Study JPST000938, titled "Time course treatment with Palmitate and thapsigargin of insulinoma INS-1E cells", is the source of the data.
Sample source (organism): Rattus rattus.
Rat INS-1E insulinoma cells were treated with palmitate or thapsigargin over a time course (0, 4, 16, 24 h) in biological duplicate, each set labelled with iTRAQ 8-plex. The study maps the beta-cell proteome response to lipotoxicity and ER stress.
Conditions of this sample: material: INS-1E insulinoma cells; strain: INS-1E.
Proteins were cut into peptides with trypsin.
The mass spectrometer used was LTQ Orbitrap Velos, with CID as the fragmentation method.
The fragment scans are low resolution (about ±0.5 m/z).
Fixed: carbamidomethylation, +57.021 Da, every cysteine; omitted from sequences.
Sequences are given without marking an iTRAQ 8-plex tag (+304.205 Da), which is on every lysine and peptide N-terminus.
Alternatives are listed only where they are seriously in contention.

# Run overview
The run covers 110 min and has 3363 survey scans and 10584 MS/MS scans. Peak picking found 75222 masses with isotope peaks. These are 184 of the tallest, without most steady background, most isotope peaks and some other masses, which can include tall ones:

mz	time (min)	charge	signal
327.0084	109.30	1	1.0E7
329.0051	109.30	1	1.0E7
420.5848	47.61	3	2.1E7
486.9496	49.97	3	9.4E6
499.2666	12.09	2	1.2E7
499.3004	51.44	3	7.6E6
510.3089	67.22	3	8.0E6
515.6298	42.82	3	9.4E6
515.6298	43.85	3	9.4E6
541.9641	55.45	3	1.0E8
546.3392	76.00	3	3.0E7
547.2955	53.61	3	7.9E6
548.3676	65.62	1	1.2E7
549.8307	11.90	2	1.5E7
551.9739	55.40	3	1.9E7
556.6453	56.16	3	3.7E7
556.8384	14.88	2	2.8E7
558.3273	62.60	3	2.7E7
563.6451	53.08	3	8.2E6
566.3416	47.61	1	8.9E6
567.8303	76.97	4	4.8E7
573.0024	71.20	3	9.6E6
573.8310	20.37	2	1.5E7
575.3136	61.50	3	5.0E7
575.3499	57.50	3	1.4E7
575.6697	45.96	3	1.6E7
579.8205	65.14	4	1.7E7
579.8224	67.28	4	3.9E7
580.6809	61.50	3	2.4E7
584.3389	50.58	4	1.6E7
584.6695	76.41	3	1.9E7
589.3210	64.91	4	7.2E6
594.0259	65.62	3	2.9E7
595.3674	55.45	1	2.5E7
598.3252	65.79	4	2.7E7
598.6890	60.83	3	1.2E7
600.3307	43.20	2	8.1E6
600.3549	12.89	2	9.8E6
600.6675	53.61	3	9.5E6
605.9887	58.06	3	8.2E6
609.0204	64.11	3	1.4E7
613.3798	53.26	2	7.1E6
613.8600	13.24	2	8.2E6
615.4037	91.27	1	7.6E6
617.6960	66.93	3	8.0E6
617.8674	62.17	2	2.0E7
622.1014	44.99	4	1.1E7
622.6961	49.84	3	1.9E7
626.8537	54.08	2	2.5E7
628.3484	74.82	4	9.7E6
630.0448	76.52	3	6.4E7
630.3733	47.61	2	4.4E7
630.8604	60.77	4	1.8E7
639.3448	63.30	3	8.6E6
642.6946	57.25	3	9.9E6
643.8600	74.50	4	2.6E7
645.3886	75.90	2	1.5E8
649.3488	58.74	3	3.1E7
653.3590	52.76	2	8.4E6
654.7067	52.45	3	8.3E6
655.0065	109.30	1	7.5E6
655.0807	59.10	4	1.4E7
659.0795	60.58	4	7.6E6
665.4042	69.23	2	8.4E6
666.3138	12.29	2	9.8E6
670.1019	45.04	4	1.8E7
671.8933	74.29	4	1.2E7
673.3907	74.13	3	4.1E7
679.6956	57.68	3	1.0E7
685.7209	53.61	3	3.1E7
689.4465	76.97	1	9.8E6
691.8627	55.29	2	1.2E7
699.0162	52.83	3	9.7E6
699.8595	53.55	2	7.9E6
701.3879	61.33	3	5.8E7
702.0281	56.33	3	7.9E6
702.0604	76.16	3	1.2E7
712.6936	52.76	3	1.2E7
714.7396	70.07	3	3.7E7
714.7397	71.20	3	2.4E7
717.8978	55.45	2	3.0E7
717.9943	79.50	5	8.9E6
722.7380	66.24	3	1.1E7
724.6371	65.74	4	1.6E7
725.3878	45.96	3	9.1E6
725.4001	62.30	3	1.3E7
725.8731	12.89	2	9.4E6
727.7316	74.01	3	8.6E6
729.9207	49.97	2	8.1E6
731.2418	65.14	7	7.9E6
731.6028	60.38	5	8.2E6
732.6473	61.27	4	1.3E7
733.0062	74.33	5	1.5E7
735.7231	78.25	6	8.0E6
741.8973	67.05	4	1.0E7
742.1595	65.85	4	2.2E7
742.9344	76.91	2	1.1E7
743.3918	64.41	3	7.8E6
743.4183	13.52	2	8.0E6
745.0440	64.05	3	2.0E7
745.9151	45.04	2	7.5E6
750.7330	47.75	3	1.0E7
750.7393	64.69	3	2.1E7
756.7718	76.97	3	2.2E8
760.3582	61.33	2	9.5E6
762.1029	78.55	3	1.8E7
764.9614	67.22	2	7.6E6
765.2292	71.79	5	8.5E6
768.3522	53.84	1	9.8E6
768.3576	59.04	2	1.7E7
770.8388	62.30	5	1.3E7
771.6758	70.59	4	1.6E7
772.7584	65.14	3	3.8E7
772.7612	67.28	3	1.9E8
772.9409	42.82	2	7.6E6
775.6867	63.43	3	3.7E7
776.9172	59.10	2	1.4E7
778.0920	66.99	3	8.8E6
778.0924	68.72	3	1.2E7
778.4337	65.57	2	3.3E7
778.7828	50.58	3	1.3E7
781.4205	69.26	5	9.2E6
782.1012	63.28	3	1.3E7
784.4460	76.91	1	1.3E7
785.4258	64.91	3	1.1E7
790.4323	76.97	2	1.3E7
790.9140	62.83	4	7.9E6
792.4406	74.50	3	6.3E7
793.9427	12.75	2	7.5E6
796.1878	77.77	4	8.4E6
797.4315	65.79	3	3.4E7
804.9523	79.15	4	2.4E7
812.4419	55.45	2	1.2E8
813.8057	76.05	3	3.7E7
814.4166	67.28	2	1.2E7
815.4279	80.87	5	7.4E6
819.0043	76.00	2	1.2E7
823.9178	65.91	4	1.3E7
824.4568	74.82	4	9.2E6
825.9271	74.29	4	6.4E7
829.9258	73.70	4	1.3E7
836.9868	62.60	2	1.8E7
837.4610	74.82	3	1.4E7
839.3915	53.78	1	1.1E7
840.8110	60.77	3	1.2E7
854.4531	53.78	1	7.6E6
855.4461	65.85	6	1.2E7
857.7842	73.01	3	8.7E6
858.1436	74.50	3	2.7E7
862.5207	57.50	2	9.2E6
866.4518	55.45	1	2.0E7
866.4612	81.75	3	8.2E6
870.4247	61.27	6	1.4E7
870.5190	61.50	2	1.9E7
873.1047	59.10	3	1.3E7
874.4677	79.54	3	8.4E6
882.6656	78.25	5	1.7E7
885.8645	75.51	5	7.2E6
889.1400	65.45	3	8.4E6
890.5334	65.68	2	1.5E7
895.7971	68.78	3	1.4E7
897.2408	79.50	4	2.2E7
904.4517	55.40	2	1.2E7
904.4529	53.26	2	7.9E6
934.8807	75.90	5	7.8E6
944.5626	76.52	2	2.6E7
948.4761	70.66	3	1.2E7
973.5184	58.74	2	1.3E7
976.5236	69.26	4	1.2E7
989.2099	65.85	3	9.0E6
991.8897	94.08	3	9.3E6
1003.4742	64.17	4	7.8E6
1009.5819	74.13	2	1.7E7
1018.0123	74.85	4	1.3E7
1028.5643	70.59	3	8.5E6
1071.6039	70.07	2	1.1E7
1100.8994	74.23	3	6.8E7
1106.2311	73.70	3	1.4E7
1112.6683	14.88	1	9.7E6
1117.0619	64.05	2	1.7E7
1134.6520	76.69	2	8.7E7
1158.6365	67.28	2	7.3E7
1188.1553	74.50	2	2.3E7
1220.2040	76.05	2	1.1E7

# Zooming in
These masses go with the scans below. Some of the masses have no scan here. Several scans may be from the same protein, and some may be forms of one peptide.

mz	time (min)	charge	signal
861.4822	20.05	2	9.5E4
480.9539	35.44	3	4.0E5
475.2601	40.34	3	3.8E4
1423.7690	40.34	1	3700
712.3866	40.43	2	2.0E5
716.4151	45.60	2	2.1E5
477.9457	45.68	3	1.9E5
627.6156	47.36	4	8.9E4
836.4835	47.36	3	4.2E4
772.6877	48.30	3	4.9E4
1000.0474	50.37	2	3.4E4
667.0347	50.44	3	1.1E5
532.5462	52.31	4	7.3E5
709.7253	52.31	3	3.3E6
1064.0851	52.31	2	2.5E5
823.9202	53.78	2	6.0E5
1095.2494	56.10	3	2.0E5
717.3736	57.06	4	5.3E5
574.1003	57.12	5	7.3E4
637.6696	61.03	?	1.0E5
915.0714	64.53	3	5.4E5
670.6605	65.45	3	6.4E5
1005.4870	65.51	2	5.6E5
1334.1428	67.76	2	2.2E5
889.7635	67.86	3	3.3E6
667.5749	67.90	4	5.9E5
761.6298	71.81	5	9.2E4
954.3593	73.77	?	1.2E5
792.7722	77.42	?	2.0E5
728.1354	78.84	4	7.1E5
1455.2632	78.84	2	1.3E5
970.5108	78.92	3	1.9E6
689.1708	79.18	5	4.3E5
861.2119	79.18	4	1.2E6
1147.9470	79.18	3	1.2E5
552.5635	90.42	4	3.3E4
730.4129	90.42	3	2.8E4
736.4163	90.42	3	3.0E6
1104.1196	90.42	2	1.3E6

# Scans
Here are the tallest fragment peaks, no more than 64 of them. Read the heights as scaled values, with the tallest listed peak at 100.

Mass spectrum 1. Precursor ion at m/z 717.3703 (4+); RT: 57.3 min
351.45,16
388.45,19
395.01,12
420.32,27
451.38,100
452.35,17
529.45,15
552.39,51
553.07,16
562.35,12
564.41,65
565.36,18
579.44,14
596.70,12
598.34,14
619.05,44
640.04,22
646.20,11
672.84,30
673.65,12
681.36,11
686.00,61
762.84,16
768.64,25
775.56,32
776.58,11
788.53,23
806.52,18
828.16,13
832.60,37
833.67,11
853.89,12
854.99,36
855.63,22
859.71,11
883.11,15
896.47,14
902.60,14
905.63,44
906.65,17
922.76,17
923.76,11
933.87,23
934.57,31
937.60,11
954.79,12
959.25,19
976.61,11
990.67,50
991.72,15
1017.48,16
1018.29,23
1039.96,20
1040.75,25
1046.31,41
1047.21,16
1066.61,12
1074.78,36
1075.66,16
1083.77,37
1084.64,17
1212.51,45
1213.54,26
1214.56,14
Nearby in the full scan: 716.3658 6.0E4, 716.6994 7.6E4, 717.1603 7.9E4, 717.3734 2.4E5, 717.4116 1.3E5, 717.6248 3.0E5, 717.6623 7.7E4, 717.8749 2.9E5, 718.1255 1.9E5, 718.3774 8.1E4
What it could be: {"DGEEAGAYDGPRTADGIVSHLK": "confident"}
Source protein: Protein disulfide-isomerase A3 (Pdia3, P11598, Rattus norvegicus)
Identified fragments: 451.38 y1 | 564.41 y2 | 552.39 y13+++ | 990.67 b17++ | 1212.51 b9 | 905.63 b15++ | 1083.77 b19++ | 1074.78 b19-H2O++ | 420.32 b1 | 1213.54 b9 13C | 788.53 y4 | 933.87 b16++ | 1039.96 b18++ | 806.52 b5 | 565.36 y2 13C | 452.35 y1 13C | 351.45 y3++ | 529.45 y7++ | 896.47 b15-H2O++ | 828.16 y13++ | 1066.61 y18++

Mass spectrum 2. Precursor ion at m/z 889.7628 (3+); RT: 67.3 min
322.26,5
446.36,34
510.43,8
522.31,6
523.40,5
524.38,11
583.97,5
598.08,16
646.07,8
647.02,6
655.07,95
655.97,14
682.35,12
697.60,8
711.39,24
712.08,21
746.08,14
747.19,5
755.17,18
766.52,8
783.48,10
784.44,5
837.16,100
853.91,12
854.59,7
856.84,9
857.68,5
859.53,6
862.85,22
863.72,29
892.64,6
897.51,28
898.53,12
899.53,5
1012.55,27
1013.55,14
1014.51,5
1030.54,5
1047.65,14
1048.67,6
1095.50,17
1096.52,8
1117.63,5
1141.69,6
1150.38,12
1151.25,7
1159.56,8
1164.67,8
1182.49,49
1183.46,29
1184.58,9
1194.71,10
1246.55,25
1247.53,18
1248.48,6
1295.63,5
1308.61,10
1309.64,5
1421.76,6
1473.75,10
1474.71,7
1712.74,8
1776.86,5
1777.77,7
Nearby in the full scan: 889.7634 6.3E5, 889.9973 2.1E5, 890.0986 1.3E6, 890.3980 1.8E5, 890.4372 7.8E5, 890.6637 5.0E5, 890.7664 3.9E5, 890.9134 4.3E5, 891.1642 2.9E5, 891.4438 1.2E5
What it could be: {"SVREDGVFNISM(ox)DNTCSLFR": "confident"}
Source protein: GMP synthase [glutamine-hydrolyzing] (Gmps, Q4V7C6, Rattus norvegicus)
Identified fragments: 655.07 b9++ | 446.36 b5++ | 897.51 y7 | 1012.55 y8 | 1246.55 y10 | 711.39 b10++ | 755.17 b11++ | 1247.53 y10 13C | 598.08 b8++ | 746.08 b11-H2O++ | 1047.65 b7 | 1013.55 y8 13C | 682.35 y5 | 898.53 y7 13C | 524.38 b7++ | 1194.71 b8 | 1308.61 b9 | 783.48 y6 | 1473.75 y12 | 1164.67 b18-H2O++ | 1159.56 y9 | 766.52 y6-NH3 | 1474.71 y12 13C | 522.31 y4 | 1048.67 b7 13C | 1141.69 y9-H2O | 1421.76 b10 | 1309.64 b9 13C | 1030.54 b7-NH3 | 1776.86 y15 | 322.26 y2 | 784.44 y6 13C

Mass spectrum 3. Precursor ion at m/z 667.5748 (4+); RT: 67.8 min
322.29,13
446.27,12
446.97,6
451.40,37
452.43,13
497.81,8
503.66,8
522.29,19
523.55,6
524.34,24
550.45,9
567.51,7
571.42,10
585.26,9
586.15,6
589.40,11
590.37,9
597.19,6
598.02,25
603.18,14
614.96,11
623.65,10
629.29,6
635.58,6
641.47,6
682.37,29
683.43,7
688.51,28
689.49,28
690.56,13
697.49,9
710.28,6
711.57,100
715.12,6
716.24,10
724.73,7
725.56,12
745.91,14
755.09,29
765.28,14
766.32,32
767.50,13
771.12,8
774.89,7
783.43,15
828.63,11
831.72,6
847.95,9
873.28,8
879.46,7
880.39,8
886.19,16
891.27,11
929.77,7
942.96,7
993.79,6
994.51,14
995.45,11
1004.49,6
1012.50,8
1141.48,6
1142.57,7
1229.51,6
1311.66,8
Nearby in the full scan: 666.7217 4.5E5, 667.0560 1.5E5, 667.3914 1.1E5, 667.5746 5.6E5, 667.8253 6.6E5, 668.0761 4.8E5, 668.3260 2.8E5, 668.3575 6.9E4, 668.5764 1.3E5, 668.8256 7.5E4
Same neutral mass as scan 2, at another charge. Recurring here: scan 2's b8++, b10++, b11++, y2, y4, y5, y6 and y8.
What it could be: {"SVREDGVFNISM(ox)DNTCSLFR": "confident"}
Source protein: GMP synthase [glutamine-hydrolyzing] (Gmps, Q4V7C6, Rattus norvegicus)
Identified fragments: 711.57 b10++ | 766.32 y6-NH3 | 682.37 y5 | 755.09 b11++ | 598.02 b8++ | 524.34 b7++ | 522.29 y4 | 886.19 b13++ | 783.43 y6 | 745.91 b11-H2O++ | 994.51 y8-H2O | 322.29 y2 | 767.50 y6-NH3 13C | 446.27 b5++ | 614.96 y10-H2O++ | 828.63 b12++ | 623.65 y10++ | 1012.50 y8 | 683.43 y5 13C | 879.46 y7-H2O | 1142.57 y9-NH3 | 942.96 b14++ | 1229.51 y10-NH3 | 993.79 b15++ | 1141.48 y9-H2O

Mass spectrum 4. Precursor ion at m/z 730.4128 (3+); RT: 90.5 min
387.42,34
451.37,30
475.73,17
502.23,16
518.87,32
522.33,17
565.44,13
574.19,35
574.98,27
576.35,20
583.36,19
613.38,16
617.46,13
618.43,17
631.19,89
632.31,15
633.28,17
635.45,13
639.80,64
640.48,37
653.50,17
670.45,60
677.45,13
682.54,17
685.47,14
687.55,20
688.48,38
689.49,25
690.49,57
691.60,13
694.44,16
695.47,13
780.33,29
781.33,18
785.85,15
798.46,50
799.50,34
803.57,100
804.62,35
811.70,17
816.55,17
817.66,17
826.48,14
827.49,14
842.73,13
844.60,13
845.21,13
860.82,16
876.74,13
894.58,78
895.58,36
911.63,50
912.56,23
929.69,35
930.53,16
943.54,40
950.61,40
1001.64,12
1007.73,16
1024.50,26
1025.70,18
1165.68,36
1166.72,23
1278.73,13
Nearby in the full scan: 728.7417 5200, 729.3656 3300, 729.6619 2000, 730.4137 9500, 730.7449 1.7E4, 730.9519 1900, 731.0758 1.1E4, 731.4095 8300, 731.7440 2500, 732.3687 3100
What it could be: no reliable match

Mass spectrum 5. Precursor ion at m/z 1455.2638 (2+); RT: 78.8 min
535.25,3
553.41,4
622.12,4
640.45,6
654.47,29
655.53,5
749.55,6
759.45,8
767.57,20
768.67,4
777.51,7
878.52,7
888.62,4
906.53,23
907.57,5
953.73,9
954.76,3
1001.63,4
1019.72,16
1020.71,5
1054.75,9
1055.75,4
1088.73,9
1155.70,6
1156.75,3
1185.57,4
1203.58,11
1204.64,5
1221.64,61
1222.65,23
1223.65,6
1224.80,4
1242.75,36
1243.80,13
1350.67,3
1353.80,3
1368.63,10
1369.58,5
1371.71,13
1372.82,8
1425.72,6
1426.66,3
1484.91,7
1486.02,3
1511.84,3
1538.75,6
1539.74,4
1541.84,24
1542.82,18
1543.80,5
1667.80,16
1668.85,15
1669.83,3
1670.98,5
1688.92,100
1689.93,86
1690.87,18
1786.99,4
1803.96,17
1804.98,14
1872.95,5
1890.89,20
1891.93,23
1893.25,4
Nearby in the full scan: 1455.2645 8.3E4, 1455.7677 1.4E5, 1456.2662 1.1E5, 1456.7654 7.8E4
What it could be: {"TFSHELSDFGLESTTGEIPVVAIR": "confident"}
Source protein: Protein disulfide-isomerase A3 (Pdia3, P11598, Rattus norvegicus)
Identified fragments: 1688.92 y16 | 1689.93 y16 13C | 1221.64 b8 | 1242.75 y12 | 654.47 y6 | 1541.84 y15 | 1222.65 b8 13C | 906.53 b5 | 1891.93 y18 13C | 1890.89 y18 | 767.57 y7 | 1542.82 y15 13C | 1803.96 y17 | 1667.80 b12 | 1019.72 b6 | 1668.85 b12 13C | 1804.98 y17 13C | 1371.71 y13 | 1243.80 y12 13C | 1203.58 b8-H2O | 1368.63 b9 | 1054.75 y10 | 953.73 y9 | 1088.73 b7-H2O | 759.45 b4-H2O | 1372.82 y13 13C | 777.51 b4 | 1484.91 y14 | 640.45 b3 | 1425.72 b10 | 1155.70 y11 | 1538.75 b11 | 655.53 y6 13C | 907.57 b5 13C | 1020.71 b6 13C | 1369.58 b9 13C | 1872.95 y18-H2O | 1670.98 y16-H2O | 1001.63 b6-H2O | 1539.74 b11 13C | 888.62 b5-H2O | 622.12 y12++ | 553.41 b2 | 1786.99 y17-NH3 | 768.67 y7 13C | 1055.75 y10 13C | 1353.80 y13-H2O | 954.76 y9 13C | 535.25 b2-H2O | 1156.75 y11 13C | 1426.66 b10 13C | 1350.67 b9-H2O | 1486.02 y14 13C

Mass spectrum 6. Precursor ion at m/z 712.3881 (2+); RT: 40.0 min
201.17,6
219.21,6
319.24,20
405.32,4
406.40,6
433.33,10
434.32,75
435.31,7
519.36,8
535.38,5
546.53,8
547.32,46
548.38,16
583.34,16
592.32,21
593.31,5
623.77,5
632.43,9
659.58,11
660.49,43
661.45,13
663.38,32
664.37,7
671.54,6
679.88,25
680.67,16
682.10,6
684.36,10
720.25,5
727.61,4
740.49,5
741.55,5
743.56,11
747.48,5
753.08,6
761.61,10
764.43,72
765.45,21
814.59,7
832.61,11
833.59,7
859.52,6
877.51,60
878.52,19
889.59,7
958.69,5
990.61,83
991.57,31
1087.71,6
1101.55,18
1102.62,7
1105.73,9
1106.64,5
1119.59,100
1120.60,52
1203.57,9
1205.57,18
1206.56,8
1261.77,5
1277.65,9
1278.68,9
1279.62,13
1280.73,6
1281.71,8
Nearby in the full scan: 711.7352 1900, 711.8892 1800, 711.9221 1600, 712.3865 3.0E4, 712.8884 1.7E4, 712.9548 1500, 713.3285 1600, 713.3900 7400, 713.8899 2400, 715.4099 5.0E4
What it could be: {"ELLTAGSEGSR": "confident"}
Source protein: RCG49180 (Nopchap1, A6IFG8, Rattus norvegicus)
Identified fragments: 990.61 y10 | 434.32 b1 | 764.43 y8 | 877.51 y9 | 547.32 b2 | 660.49 b3 | 663.38 y7 | 991.57 y10 13C | 765.45 y8 13C | 592.32 y6 | 319.24 y3 | 878.52 y9 13C | 548.38 b2 13C | 661.45 b3 13C | 743.56 b4-H2O | 832.61 b5 | 761.61 b4 | 1105.73 b8 | 632.43 a3 | 519.36 a2 | 833.59 b5 13C | 889.59 b6 | 435.31 b1 13C | 814.59 b5-H2O | 664.37 y7 13C | 859.52 y9-H2O | 406.40 a1 | 1087.71 b8-H2O | 593.31 y6 13C | 747.48 y8-NH3 | 1106.64 b8 13C | 958.69 b7-H2O | 535.38 y5

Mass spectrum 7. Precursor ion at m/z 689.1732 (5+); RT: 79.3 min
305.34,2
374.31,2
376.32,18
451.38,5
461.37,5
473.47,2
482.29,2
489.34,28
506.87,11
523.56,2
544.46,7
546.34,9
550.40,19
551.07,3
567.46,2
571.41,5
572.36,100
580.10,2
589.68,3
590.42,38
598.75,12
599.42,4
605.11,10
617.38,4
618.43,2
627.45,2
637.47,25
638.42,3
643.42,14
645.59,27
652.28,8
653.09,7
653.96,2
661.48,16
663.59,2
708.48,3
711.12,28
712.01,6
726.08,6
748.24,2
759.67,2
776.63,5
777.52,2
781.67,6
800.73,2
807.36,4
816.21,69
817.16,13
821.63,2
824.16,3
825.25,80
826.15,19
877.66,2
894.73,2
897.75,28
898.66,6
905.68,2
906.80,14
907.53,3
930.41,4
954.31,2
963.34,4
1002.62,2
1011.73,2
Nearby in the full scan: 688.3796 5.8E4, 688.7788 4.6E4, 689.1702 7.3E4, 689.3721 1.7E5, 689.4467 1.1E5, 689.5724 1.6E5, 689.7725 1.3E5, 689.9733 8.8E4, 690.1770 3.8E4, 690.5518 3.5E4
What it could be: {"RAEDGIVLDFPLYPTFPQDFHEVK": "confident"}
Source protein: Phenazine biosynthesis-like domain-containing protein (Pbld, Q68G31, Rattus norvegicus)
Identified fragments: 825.25 y11++ | 816.21 b12++ | 711.12 b10++ | 897.75 b13++ or y12-H2O++ | 637.47 b9++ | 550.40 y2 | 661.48 b3 | 906.80 y12++ | 643.42 b3-H2O | 652.28 y8++ | 726.08 y9++ | 461.37 b1 | 451.38 y1 | 580.10 b8++

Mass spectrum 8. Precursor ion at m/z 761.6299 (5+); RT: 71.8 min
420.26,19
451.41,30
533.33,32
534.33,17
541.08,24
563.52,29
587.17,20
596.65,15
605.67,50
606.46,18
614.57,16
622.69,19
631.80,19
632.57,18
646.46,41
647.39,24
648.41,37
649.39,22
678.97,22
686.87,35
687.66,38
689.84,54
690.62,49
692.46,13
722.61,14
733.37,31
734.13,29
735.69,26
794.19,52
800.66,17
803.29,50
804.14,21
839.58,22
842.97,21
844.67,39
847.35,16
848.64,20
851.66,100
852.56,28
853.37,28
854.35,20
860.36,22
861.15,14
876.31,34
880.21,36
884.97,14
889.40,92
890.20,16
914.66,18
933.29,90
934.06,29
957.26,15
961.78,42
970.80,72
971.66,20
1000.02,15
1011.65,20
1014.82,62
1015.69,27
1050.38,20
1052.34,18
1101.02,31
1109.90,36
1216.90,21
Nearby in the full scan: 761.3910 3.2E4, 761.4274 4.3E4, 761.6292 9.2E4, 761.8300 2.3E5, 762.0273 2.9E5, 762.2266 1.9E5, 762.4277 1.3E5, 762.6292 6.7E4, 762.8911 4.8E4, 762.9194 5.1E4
What it could be: {"DLIQGKDLLTAYYDVDYEKNT(-h2o)K": "fairly confident"}
Source protein: Protein disulfide-isomerase A3 (Pdia3, P11598, Rattus norvegicus)
Identified fragments: 851.66 y9++ | 889.40 b11++ | 933.29 y10++ | 970.80 b12++ | 1014.82 y11++ | 605.67 y5++ | 803.29 b9++ | 646.46 b3 | 648.41 y3 | 1109.90 b14++ | 533.33 b2 | 451.41 y1 | 541.08 y4++ | 1216.90 b16++ | 1050.38 y12++ | 420.26 b1 | 1052.34 b13++

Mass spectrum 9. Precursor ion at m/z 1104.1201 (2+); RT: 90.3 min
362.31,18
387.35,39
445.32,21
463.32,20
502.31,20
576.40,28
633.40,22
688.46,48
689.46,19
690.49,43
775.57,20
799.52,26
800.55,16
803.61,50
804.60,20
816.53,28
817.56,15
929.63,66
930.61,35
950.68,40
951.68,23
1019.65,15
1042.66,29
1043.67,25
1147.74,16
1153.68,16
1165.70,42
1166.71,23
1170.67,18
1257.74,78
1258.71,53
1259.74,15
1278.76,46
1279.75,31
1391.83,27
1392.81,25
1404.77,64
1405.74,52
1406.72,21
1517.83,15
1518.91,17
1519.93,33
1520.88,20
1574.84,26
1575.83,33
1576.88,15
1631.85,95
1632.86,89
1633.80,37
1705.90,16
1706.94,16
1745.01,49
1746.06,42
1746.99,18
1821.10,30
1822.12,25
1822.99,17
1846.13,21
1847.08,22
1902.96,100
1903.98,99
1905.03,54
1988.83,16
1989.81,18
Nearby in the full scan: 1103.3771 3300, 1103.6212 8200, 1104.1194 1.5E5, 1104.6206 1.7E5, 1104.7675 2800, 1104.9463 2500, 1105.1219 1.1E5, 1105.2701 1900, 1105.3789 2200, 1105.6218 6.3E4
What it could be: {"GTLGGLFSQILQGEDIVR": "confident"}
Source protein: Apoptosis inhibitor 5 (Api5, B1WC49, Rattus norvegicus)
Identified fragments: 1631.85 y15 | 1632.86 y15 13C | 1257.74 y11 | 929.63 y8 | 1404.77 y12 | 1258.71 y11 13C | 1405.74 y12 13C | 803.61 b6 | 1745.01 y16 | 688.46 y6 | 1278.76 b10 | 690.49 b5 | 1165.70 b9 | 1746.06 y16 13C | 950.68 b7 | 387.35 y3 | 930.61 y8 13C | 1519.93 b12 | 1279.75 b10 13C | 1821.10 b15 | 1042.66 y9 | 576.40 b3 | 816.53 y7 | 1391.83 b11 | 1574.84 y14 | 799.52 y7-NH3 | 1392.81 b11 13C | 1822.12 b15 13C | 1043.67 y9 13C | 951.68 b7 13C | 1166.71 b9 13C | 1847.08 y17 13C | 633.40 b4 | 445.32 b2-H2O | 1846.13 y17 | 775.57 a6 | 1520.88 b12 13C | 804.60 b6 13C | 502.31 y4 | 463.32 b2 | 689.46 y6 13C | 362.31 b1 | 1170.67 y10 | 1518.91 y13 13C | 800.55 y7-NH3 13C | 1147.74 b9-H2O | 1705.90 b14 | 1706.94 b14 13C | 1153.68 y10-NH3 | 817.56 y7 13C | 1517.83 y13 | 1019.65 b8-H2O

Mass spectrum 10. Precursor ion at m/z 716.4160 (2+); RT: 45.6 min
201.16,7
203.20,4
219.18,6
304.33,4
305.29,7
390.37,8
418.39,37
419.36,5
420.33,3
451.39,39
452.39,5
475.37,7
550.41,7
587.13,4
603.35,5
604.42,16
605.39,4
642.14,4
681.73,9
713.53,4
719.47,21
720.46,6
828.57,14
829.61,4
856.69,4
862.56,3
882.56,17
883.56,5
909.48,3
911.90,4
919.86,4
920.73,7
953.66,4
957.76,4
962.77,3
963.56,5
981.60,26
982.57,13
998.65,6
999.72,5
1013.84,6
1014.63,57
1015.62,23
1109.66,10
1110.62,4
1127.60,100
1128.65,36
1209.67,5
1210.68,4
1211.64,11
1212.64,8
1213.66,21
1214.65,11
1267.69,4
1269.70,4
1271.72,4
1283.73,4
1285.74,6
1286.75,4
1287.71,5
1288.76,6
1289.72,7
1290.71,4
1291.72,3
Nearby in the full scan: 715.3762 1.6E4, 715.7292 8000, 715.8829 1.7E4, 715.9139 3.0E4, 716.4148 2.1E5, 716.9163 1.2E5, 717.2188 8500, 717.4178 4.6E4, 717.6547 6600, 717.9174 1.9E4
What it could be: {"IGEDYVK": "confident"}
Source protein: Glycogen phosphorylase, liver form (Pygl, P09811, Rattus norvegicus)
Identified fragments: 1014.63 y6 | 451.39 y1 | 418.39 b1 | 981.60 b6 | 1015.62 y6 13C | 719.47 b4 | 882.56 b5 | 604.42 b3 | 828.57 y4 | 982.57 b6 13C | 390.37 a1 | 550.41 y2 | 475.37 b2 | 720.46 b4 13C | 419.36 b1 13C | 963.56 b6-H2O | 883.56 b5 13C | 452.39 y1 13C | 829.61 y4 13C | 605.39 b3 13C | 953.66 a6 | 713.53 y3

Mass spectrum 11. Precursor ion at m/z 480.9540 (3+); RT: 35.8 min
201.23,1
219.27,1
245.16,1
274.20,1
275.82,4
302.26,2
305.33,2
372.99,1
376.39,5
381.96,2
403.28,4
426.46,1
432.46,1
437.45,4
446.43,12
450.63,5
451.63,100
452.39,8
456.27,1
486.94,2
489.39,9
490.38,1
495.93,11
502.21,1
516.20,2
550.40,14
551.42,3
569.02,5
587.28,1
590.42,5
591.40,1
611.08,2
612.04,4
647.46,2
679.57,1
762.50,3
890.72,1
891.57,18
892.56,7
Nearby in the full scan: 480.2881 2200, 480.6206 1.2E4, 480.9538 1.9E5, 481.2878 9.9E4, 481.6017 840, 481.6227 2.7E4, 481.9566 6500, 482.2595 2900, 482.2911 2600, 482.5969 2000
What it could be: {"AGDLETVK": "tentative", "SQELEVK": "doubtful"}
Source protein: Poly [ADP-ribose] polymerase (Tnks, A0ABK0LGN7, Rattus norvegicus), if the peptide is right
Identified fragments, taking the likeliest candidate: 451.63 y1 | 891.57 b6 | 550.40 y2 | 446.43 b6++ | 495.93 b7++ or y6-H2O++ | 892.56 b6 13C | 376.39 b1 | 275.82 y2++ | 437.45 b6-H2O++ | 551.42 y2 13C | 381.96 y4-H2O++

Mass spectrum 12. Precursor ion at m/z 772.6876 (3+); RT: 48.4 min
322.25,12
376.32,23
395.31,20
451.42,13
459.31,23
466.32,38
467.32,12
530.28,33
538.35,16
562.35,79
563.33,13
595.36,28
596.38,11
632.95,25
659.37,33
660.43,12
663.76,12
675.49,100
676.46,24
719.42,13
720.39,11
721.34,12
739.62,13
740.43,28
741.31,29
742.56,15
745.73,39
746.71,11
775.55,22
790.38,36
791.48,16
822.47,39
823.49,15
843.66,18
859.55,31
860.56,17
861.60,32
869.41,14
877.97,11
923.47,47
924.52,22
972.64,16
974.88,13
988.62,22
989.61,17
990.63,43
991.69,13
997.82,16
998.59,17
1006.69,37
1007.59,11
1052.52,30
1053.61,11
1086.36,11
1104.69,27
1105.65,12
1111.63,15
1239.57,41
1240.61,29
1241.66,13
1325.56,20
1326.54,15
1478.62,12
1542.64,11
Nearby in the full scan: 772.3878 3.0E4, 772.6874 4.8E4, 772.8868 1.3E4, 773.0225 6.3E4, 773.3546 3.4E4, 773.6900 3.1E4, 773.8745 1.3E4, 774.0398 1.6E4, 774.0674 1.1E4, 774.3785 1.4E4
What it could be: {"AADLVSENCETYEAHM(ox)R": "confident"}
Source protein: Selenocysteine lyase (Scly, Q68FT9, Rattus norvegicus)
Identified fragments: 675.49 b4 | 562.35 b3 | 923.47 y7 | 990.63 b7 | 822.47 y6 | 530.28 y4 | 659.37 y5 | 861.60 b6 | 1052.52 y8 | 1104.69 b8 | 632.95 b9++ | 676.46 b4 13C | 376.32 b1 | 459.31 y3 | 924.52 y7 13C | 843.66 b6-H2O | 972.64 b7-H2O | 823.49 y6 13C | 563.33 b3 13C | 719.42 y11-H2O++ | 991.69 b7 13C | 1105.65 b8 13C | 660.43 y5 13C | 663.76 y10++ | 322.25 y2 | 1542.64 y12 | 1053.61 y8 13C | 877.97 y14++

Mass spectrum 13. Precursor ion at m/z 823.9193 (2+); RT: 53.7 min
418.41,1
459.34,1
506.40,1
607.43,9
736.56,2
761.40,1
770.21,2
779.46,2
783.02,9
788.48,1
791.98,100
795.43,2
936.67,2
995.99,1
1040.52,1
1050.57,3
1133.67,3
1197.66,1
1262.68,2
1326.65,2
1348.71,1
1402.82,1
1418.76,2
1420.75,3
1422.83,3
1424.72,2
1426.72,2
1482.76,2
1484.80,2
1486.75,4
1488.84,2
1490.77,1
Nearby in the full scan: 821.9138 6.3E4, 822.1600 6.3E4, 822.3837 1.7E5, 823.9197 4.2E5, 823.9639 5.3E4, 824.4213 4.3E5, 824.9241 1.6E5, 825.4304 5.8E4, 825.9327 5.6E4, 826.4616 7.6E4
What it could be: {"EM(diox)NLSETAFIR": "tentative"}
Source protein: Phenazine biosynthesis-like domain-containing protein (Pbld, Q68G31, Rattus norvegicus), if the peptide is right
Identified fragments: 607.43 y5 | 1050.57 y9 | 506.40 y4 | 1040.52 b6

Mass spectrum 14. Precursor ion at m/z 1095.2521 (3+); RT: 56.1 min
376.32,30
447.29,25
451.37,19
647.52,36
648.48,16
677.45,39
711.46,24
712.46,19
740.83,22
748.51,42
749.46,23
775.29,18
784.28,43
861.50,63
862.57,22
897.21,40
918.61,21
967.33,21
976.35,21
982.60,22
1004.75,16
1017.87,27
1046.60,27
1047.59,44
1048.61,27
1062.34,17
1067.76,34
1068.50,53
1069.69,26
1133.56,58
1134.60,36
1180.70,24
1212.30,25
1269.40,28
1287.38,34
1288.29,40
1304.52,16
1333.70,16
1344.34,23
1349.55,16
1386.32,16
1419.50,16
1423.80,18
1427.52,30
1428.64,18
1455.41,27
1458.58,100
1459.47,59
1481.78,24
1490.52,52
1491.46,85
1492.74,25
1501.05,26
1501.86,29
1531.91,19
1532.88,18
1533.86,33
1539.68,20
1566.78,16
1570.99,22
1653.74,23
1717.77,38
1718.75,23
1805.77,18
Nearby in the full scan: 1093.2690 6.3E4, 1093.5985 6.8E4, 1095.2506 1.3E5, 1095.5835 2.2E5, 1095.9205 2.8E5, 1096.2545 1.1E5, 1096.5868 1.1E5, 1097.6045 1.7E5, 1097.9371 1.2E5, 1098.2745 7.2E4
What it could be: {"AATEALGEKSPEGTTVSGYDIM(ox)K": "confident"}
Source protein: Myosin phosphatase Rho interacting protein (Mprip, A0A0G2JUR5, Rattus norvegicus)
Identified fragments: 861.50 b6 | 1133.56 y7 | 1047.59 b8 | 784.28 b10++ | 748.51 b5 | 897.21 b12++ | 677.45 b4 | 1717.77 y13 | 1134.60 y7 13C | 1287.38 b20++ | 376.32 b1 | 1046.60 y6 | 1048.61 b8 13C | 1212.30 y17++ | 447.29 b2 | 711.46 y3 | 749.46 b5 13C | 1718.75 y13 13C | 862.57 b6 13C | 918.61 b7 | 976.35 b14++ | 451.37 y1 | 1333.70 y9 | 1419.50 y21++ | 1566.78 b10 | 1304.52 y19++

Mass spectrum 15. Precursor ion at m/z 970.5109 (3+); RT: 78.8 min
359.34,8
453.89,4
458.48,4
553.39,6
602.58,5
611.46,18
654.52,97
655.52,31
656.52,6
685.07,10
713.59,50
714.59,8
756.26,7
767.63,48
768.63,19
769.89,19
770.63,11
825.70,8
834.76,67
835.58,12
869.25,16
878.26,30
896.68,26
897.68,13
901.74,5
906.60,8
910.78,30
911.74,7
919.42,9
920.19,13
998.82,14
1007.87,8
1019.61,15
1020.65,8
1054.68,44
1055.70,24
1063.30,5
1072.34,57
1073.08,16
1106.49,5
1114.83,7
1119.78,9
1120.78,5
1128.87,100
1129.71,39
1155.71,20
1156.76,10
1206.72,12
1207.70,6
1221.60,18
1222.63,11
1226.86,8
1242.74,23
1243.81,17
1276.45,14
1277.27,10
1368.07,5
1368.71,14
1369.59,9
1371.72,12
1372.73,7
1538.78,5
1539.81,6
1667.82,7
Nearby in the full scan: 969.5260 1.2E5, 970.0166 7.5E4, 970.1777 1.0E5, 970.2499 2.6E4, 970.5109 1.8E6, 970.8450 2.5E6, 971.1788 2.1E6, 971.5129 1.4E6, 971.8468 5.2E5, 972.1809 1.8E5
Same neutral mass as scan 5, at another charge and at about the same time. Recurring here: that scan's b11, b12, y6, y7, y10, y11, y12 and y13.
What it could be: {"TFSHELSDFGLESTTGEIPVVAIR": "confident"}
Source protein: Protein disulfide-isomerase A3 (Pdia3, P11598, Rattus norvegicus)
Identified fragments: 1128.87 b18++ | 654.52 y6 | 834.76 b12++ | 1072.34 b17++ | 713.59 b10++ | 767.63 y7 | 1054.68 y10 | 655.52 y6 13C | 878.26 b13++ | 896.68 y8 | 1055.70 y10 13C | 1242.74 y12 | 1155.71 y11 | 769.89 b11++ | 768.63 y7 13C | 1221.60 b8 | 611.46 b8++ | 1243.81 y12 13C | 869.25 b13-H2O++ | 1019.61 b6 | 998.82 b16-H2O++ | 1368.71 b9 | 1276.45 b21++ | 897.68 y8 13C | 1371.72 y13 | 1222.63 b8 13C | 1156.76 y11 13C | 685.07 b9++ | 1369.59 b9 13C | 919.42 b14-H2O++ | 1119.78 b18-H2O++ | 906.60 b5 | 1020.65 b6 13C | 825.70 b12-H2O++ | 359.34 y3 | 1226.86 b20++ | 1007.87 b16++ | 1667.82 b12 | 1372.73 y13 13C | 553.39 b2 | 1539.81 b11 13C | 1538.78 b11 | 1106.49 b7 | 453.89 b5++ | 458.48 y4

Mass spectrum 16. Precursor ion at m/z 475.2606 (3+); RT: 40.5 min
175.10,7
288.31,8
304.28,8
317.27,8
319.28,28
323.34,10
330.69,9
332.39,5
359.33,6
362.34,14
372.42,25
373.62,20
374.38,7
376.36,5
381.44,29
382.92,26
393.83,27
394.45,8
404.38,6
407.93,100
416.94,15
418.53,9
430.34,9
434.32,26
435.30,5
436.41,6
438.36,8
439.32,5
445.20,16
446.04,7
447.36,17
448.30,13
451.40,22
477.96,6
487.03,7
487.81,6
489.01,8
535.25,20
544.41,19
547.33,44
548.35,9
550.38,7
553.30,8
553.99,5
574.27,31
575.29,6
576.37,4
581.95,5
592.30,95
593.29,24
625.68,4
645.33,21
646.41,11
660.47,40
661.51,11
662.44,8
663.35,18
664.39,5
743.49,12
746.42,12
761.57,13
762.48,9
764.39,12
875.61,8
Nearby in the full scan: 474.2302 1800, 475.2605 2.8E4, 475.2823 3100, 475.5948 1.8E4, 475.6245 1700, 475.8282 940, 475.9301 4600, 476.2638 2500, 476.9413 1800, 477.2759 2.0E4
The same neutral mass as scan 6, in a different charge state. The peaks in common include that scan's b2, b3, b4, y3, y5, y6, y7 and y8.
What it could be: {"ELLTAGSEGSR": "confident"}
Source protein: RCG49180 (Nopchap1, A6IFG8, Rattus norvegicus)
Identified fragments: 407.93 b5-H2O++ | 592.30 y6 | 547.33 b2 | 660.47 b3 | 319.28 y3 | 434.32 b1 | 382.92 y8++ | 593.29 y6 13C | 645.33 y7-H2O | 535.25 y5 | 544.41 b8-H2O++ | 663.35 y7 | 416.94 b5++ | 448.30 y4 | 761.57 b4 | 764.39 y8 | 746.42 y8-H2O | 743.49 b4-H2O | 661.51 b3 13C | 646.41 y7-H2O 13C | 430.34 y9-H2O++ or y4-H2O | 548.35 b2 13C | 489.01 b7++ | 553.30 b8++ | 175.10 y1 | 436.41 b6-H2O++ | 435.30 b1 13C | 664.39 y7 13C | 581.95 b9++ | 332.39 y7++

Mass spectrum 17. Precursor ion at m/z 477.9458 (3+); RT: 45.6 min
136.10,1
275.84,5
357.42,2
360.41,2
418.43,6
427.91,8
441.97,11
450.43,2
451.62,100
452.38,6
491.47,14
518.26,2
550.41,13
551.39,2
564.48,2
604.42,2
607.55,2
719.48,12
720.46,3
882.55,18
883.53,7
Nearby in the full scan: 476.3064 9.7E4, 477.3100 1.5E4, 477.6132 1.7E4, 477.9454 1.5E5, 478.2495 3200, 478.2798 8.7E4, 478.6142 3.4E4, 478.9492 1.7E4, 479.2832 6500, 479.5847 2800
Same neutral mass as scan 10, at another charge and at about the same time. Shared peaks include scan 10's b1, b3, b4, b5, y1 and y2.
What it could be: {"IGEDYVK": "fairly confident"}
Source protein: Glycogen phosphorylase, liver form (Pygl, P09811, Rattus norvegicus)
Identified fragments: 451.62 y1 | 882.55 b5 | 491.47 b6++ | 550.41 y2 | 719.48 b4 | 441.97 b5++ | 883.53 b5 13C | 418.43 b1 | 275.84 y2++ | 720.46 b4 13C | 551.39 y2 13C | 604.42 b3 | 136.10 Imm-Y

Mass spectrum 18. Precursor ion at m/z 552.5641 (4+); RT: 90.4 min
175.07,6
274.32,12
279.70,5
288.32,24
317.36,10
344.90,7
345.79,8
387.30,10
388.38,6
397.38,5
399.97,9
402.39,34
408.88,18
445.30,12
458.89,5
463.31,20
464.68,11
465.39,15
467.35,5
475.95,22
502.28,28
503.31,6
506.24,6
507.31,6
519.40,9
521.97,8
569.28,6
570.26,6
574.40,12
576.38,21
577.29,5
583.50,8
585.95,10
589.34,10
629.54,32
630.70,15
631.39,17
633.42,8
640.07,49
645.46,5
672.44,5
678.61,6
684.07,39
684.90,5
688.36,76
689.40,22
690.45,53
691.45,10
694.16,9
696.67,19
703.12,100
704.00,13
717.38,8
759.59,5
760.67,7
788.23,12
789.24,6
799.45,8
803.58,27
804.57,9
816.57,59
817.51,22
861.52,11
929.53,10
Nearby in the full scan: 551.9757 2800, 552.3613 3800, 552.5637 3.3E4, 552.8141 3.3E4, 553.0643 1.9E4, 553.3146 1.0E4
Same neutral mass as scan 9, in a different charge state and at about the same time. The peaks in common include scan 9's b3, b4, b5, b6, y3, y4, y6 and y8.
What it could be: {"GTLGGLFSQILQGEDIVR": "confident"}
Source protein: Apoptosis inhibitor 5 (Api5, B1WC49, Rattus norvegicus)
Identified fragments: 703.12 y12++ | 688.36 y6 | 816.57 y15++ or y7 | 690.45 b5 | 640.07 b10++ | 402.39 b6++ | 629.54 y11++ | 502.28 y4 | 803.58 b6 | 689.40 y6 13C | 576.38 b3 | 463.31 b2 | 696.67 b11++ | 408.88 y7++ | 631.39 y5 | 465.39 y8++ | 788.23 y14++ | 574.40 b9-H2O++ | 274.32 y2 | 445.30 b2-H2O | 585.95 y10++ | 387.30 y3 | 691.45 b5 13C | 929.53 y8 | 804.57 b6 13C | 521.97 y9++ | 633.42 b4 | 583.50 b9++ | 799.45 y7-NH3 | 344.90 y6++ | 760.67 b12++ | 503.31 y4 13C | 175.07 y1 | 759.59 y13++ | 672.44 b5-H2O | 577.29 b3 13C

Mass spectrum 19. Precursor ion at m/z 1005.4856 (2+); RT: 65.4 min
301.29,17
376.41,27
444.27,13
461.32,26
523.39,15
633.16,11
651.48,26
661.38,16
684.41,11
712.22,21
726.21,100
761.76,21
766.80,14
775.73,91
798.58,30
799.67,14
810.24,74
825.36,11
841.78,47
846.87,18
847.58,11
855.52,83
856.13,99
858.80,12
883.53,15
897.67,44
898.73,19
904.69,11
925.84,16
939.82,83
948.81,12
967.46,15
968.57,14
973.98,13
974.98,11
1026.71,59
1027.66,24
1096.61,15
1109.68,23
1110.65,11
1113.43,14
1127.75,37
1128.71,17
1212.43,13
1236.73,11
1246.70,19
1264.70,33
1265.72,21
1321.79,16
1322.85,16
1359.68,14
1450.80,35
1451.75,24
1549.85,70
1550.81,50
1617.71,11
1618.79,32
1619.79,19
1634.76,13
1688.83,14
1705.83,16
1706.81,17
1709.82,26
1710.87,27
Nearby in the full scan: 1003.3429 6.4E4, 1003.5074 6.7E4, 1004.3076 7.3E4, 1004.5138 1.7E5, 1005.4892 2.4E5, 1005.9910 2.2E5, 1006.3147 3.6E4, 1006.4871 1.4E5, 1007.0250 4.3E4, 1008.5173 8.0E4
What it could be: {"AFQFVETHGEVCPAN": "confident"}
Source protein: Thioredoxin-dependent peroxide reductase, mitochondrial (Prdx3, A0A8I5ZMG4, Rattus norvegicus)
Identified fragments: 726.21 b10++ | 775.73 b11++ | 855.52 b12++ | 939.82 b14++ | 1549.85 b11 | 1026.71 b6 | 1550.81 b11 13C | 897.67 b5 | 1127.75 b7 | 1450.80 b10 | 1264.70 b8 | 798.58 b4 | 1710.87 b12 13C | 376.41 b1 | 1709.82 b12 | 461.32 y4 | 651.48 b3 | 1451.75 b10 13C | 1027.66 b6 13C | 1109.68 b7-H2O | 1265.72 b8 13C | 1246.70 b8-H2O | 898.73 b5 13C | 1128.71 b7 13C | 301.29 y3 | 1321.79 b9 | 1322.85 b9 13C | 883.53 y8 | 523.39 b2 | 1096.61 y10-NH3 | 799.67 b4 13C | 1359.68 y12 | 444.27 y4-NH3 | 1634.76 y14 | 633.16 b8++

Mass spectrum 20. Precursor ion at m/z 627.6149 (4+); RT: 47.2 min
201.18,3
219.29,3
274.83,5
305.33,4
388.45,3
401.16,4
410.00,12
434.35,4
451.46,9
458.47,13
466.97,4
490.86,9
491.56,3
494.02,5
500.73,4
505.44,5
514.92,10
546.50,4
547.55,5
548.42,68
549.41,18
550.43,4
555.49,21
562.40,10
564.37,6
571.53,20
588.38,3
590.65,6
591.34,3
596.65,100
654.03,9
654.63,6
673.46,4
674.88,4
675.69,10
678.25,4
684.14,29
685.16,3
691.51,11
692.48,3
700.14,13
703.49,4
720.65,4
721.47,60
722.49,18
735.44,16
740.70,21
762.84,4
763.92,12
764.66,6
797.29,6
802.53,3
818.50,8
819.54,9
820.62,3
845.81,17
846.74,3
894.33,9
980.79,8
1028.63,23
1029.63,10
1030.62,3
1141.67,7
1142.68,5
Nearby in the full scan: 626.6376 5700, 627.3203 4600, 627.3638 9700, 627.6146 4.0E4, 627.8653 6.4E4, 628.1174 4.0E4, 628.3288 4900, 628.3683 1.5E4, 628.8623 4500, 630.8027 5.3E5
What it could be: {"EATN(deam)PPIIQEEKPK": "confident"}
Source protein: Protein disulfide-isomerase A3 (Pdia3, P11598, Rattus norvegicus)
Identified fragments: 596.65 y10+++ | 548.42 y2 | 721.47 b4 | 684.14 y6++ | 1028.63 b7 | 555.49 y4++ | 740.70 y7++ | 571.53 b8++ | 722.49 b4 13C | 549.41 y2 13C | 845.81 y9++ | 458.47 b6++ | 700.14 b10++ | 410.00 b5++ | 562.40 b8-H2O++ | 1029.63 b7 13C | 514.92 b7++ | 894.33 y10++ | 451.46 y1 | 490.86 y3++ | 818.50 b5 | 1141.67 b8 | 797.29 y8++ | 764.66 b11++ | 274.83 y2++ | 505.44 b2 | 1142.68 b8 13C | 703.49 b4-H2O | 588.38 b3-H2O

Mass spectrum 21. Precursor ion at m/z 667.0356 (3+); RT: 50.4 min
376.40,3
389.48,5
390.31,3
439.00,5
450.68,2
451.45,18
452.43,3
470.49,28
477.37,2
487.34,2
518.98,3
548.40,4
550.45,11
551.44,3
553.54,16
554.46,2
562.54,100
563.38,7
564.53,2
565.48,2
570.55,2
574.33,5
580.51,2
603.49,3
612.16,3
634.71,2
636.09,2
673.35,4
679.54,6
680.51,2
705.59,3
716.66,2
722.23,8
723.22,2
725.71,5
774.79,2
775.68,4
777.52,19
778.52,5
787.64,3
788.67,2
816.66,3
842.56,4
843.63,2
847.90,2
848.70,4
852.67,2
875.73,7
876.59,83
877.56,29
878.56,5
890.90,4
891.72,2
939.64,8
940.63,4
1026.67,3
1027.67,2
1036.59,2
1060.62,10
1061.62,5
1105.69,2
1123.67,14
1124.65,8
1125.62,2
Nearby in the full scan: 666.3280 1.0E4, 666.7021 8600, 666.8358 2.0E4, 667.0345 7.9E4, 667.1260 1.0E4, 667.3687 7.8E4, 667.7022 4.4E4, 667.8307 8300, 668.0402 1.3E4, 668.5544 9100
What it could be: {"ATANDVPSPYEVK": "confident"}
Source protein: Protein disulfide-isomerase A3 (Pdia3, P11598, Rattus norvegicus)
Identified fragments: 562.54 y7++ | 876.59 b6 | 877.56 b6 13C | 470.49 y5++ | 777.52 b5 | 451.45 y1 | 553.54 y7-H2O++ | 1123.67 y7 | 550.45 y2 | 1060.62 b8 | 1124.65 y7 13C | 939.64 y5 | 679.54 y3 | 778.52 b5 13C | 1061.62 b8 13C | 940.63 y5 13C | 548.40 b3 | 842.56 y4 | 551.44 y2 13C | 452.43 y1 13C | 1026.67 y6 | 376.40 b1 | 680.51 y3 13C | 1105.69 y7-H2O | 487.34 b7++ | 477.37 b2 | 843.63 y4 13C

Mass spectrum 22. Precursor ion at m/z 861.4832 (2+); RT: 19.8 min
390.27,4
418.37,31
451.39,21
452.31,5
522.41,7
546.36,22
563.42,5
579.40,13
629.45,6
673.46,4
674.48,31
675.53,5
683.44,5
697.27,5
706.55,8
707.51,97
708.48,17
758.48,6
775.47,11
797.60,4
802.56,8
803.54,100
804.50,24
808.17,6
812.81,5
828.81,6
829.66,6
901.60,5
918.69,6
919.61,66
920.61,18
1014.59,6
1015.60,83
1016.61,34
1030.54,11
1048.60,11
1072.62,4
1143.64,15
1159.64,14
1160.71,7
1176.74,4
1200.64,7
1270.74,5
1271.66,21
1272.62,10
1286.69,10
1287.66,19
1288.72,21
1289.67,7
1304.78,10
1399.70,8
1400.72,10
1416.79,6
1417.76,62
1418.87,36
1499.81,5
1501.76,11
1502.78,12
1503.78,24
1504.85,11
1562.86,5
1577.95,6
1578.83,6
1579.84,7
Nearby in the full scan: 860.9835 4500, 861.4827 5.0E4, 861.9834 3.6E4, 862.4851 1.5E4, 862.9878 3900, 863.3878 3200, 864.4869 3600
What it could be: {"LQQEPDGAGAK": "confident"}
Source protein: Diacylglycerol kinase zeta (Dgkz, O08560, Rattus norvegicus)
Identified fragments: 803.54 b4 | 707.51 y5 | 1015.60 b6 | 919.61 y7 | 1016.61 b6 13C | 418.37 b1 | 674.48 b3 | 546.36 b2 | 1271.66 b10 | 451.39 y1 | 1287.66 y10-NH3 | 920.61 y7 13C | 708.48 y5 13C | 1143.64 b8 | 1159.64 y9-NH3 | 579.40 y3 | 1030.54 y8-H2O | 1048.60 y8 | 775.47 a4 | 1304.78 y10 | 1272.62 b10 13C | 1286.69 y10-H2O | 1160.71 y9-NH3 13C | 1200.64 b9 | 522.41 y2 | 901.60 y7-H2O | 452.31 y1 13C | 675.53 b3 13C | 1072.62 b7 | 390.27 a1 | 1176.74 y9

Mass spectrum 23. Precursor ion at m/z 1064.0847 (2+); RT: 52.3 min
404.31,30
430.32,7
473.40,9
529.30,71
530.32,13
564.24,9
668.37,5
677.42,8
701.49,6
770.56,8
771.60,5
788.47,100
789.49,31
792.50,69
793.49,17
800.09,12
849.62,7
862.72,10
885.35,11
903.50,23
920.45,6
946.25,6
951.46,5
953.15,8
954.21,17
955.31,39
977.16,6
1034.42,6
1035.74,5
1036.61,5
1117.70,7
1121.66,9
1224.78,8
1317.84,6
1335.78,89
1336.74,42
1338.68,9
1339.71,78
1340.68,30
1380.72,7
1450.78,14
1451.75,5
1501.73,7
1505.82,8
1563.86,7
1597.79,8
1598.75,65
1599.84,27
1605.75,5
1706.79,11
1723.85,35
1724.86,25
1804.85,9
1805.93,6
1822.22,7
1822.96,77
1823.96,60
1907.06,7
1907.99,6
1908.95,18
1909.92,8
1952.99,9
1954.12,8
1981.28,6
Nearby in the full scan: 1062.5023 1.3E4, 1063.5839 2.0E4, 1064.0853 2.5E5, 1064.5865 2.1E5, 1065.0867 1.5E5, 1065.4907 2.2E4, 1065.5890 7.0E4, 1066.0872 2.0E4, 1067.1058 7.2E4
What it could be: {"VCIDKDSGDVAALR": "confident"}
Source protein: Signal transducer and activator of transcription 3 (Stat3, P52631, Rattus norvegicus)
Identified fragments: 788.47 y8 | 1335.78 y10 | 1339.71 b6 | 1822.96 b12-NH3 | 529.30 y5 | 792.50 b4 | 1598.75 b9 | 1823.96 b12-NH3 13C | 1336.74 y10 13C | 1723.85 y13 | 789.49 y8 13C | 404.31 b1 | 1340.68 b6 13C | 1599.84 b9 13C | 1724.86 y13 13C | 903.50 y9 | 793.49 b4 13C | 1450.78 y11 | 530.32 y5 13C | 800.09 b9++ | 1706.79 y13-NH3 | 862.72 y13++ | 1952.99 b13 | 564.24 b2 | 1224.78 b5 | 677.42 b3 | 1954.12 b13 13C | 1563.86 y12 | 430.32 y4 | 849.62 b10++ | 920.45 b12++ | 1317.84 y10-H2O | 977.16 b13++ | 701.49 y7 | 1451.75 y11 13C | 668.37 y10++

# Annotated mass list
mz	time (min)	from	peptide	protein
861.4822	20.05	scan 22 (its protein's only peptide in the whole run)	LQQEPDGAGAK	Dgkz (rests on one peptide)
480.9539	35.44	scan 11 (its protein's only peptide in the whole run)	AGDLETVK (uncertain)	Tnks, if the peptide is right (rests on one peptide)
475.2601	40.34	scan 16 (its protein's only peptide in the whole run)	ELLTAGSEGSR	Nopchap1 (rests on one peptide)
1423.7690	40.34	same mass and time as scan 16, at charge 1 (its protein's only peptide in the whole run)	ELLTAGSEGSR	Nopchap1 (rests on one peptide)
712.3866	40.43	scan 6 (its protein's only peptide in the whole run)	ELLTAGSEGSR	Nopchap1 (rests on one peptide)
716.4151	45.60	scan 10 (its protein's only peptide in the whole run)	IGEDYVK	Pygl (rests on one peptide)
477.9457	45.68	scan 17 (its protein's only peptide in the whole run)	IGEDYVK	Pygl (rests on one peptide)
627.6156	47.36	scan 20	EATN(deam)PPIIQEEKPK	Pdia3
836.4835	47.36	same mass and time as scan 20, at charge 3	EATN(deam)PPIIQEEKPK	Pdia3
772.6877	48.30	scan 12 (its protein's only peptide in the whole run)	AADLVSENCETYEAHM(ox)R	Scly (rests on one peptide)
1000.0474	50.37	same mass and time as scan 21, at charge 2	ATANDVPSPYEVK	Pdia3
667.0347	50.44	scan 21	ATANDVPSPYEVK	Pdia3
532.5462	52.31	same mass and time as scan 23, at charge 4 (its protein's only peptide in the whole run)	VCIDKDSGDVAALR	Stat3 (rests on one peptide)
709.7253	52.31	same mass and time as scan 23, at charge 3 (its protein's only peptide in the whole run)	VCIDKDSGDVAALR	Stat3 (rests on one peptide)
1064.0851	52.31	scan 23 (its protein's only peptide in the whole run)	VCIDKDSGDVAALR	Stat3 (rests on one peptide)
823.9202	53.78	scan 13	EM(diox)NLSETAFIR (only a guess)	Pbld, if the peptide is right
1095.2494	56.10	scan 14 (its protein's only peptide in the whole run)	AATEALGEKSPEGTTVSGYDIM(ox)K	Mprip (rests on one peptide)
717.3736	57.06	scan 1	DGEEAGAYDGPRTADGIVSHLK	Pdia3
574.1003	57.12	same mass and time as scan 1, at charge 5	DGEEAGAYDGPRTADGIVSHLK	Pdia3
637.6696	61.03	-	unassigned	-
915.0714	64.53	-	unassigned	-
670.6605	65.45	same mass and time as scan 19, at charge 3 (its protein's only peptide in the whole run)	AFQFVETHGEVCPAN	Prdx3 (rests on one peptide)
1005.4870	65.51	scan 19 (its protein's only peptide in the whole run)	AFQFVETHGEVCPAN	Prdx3 (rests on one peptide)
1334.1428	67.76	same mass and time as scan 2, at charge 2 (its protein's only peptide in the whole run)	SVREDGVFNISM(ox)DNTCSLFR	Gmps (rests on one peptide)
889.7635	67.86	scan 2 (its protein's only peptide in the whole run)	SVREDGVFNISM(ox)DNTCSLFR	Gmps (rests on one peptide)
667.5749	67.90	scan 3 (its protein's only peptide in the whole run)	SVREDGVFNISM(ox)DNTCSLFR	Gmps (rests on one peptide)
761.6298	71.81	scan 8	DLIQGKDLLTAYYDVDYEKNT(-h2o)K	Pdia3
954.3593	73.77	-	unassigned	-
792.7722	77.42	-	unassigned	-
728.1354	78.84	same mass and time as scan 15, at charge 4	TFSHELSDFGLESTTGEIPVVAIR	Pdia3
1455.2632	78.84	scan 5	TFSHELSDFGLESTTGEIPVVAIR	Pdia3
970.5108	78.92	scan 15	TFSHELSDFGLESTTGEIPVVAIR	Pdia3
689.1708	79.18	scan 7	RAEDGIVLDFPLYPTFPQDFHEVK	Pbld
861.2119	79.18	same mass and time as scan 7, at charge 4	RAEDGIVLDFPLYPTFPQDFHEVK	Pbld
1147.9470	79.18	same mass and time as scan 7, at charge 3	RAEDGIVLDFPLYPTFPQDFHEVK	Pbld
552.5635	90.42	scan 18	GTLGGLFSQILQGEDIVR	Api5
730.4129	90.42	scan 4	unassigned	-
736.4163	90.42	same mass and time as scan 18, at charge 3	GTLGGLFSQILQGEDIVR	Api5
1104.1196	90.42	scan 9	GTLGGLFSQILQGEDIVR	Api5

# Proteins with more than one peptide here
- Scans 1, 5, 8, 15, 20 and 21: 5 peptides of Protein disulfide-isomerase A3 (Pdia3, P11598, Rattus norvegicus). These scans cover residues 108-129, 253-274, 306-329, 436-448 and 483-496 of its 505 residues.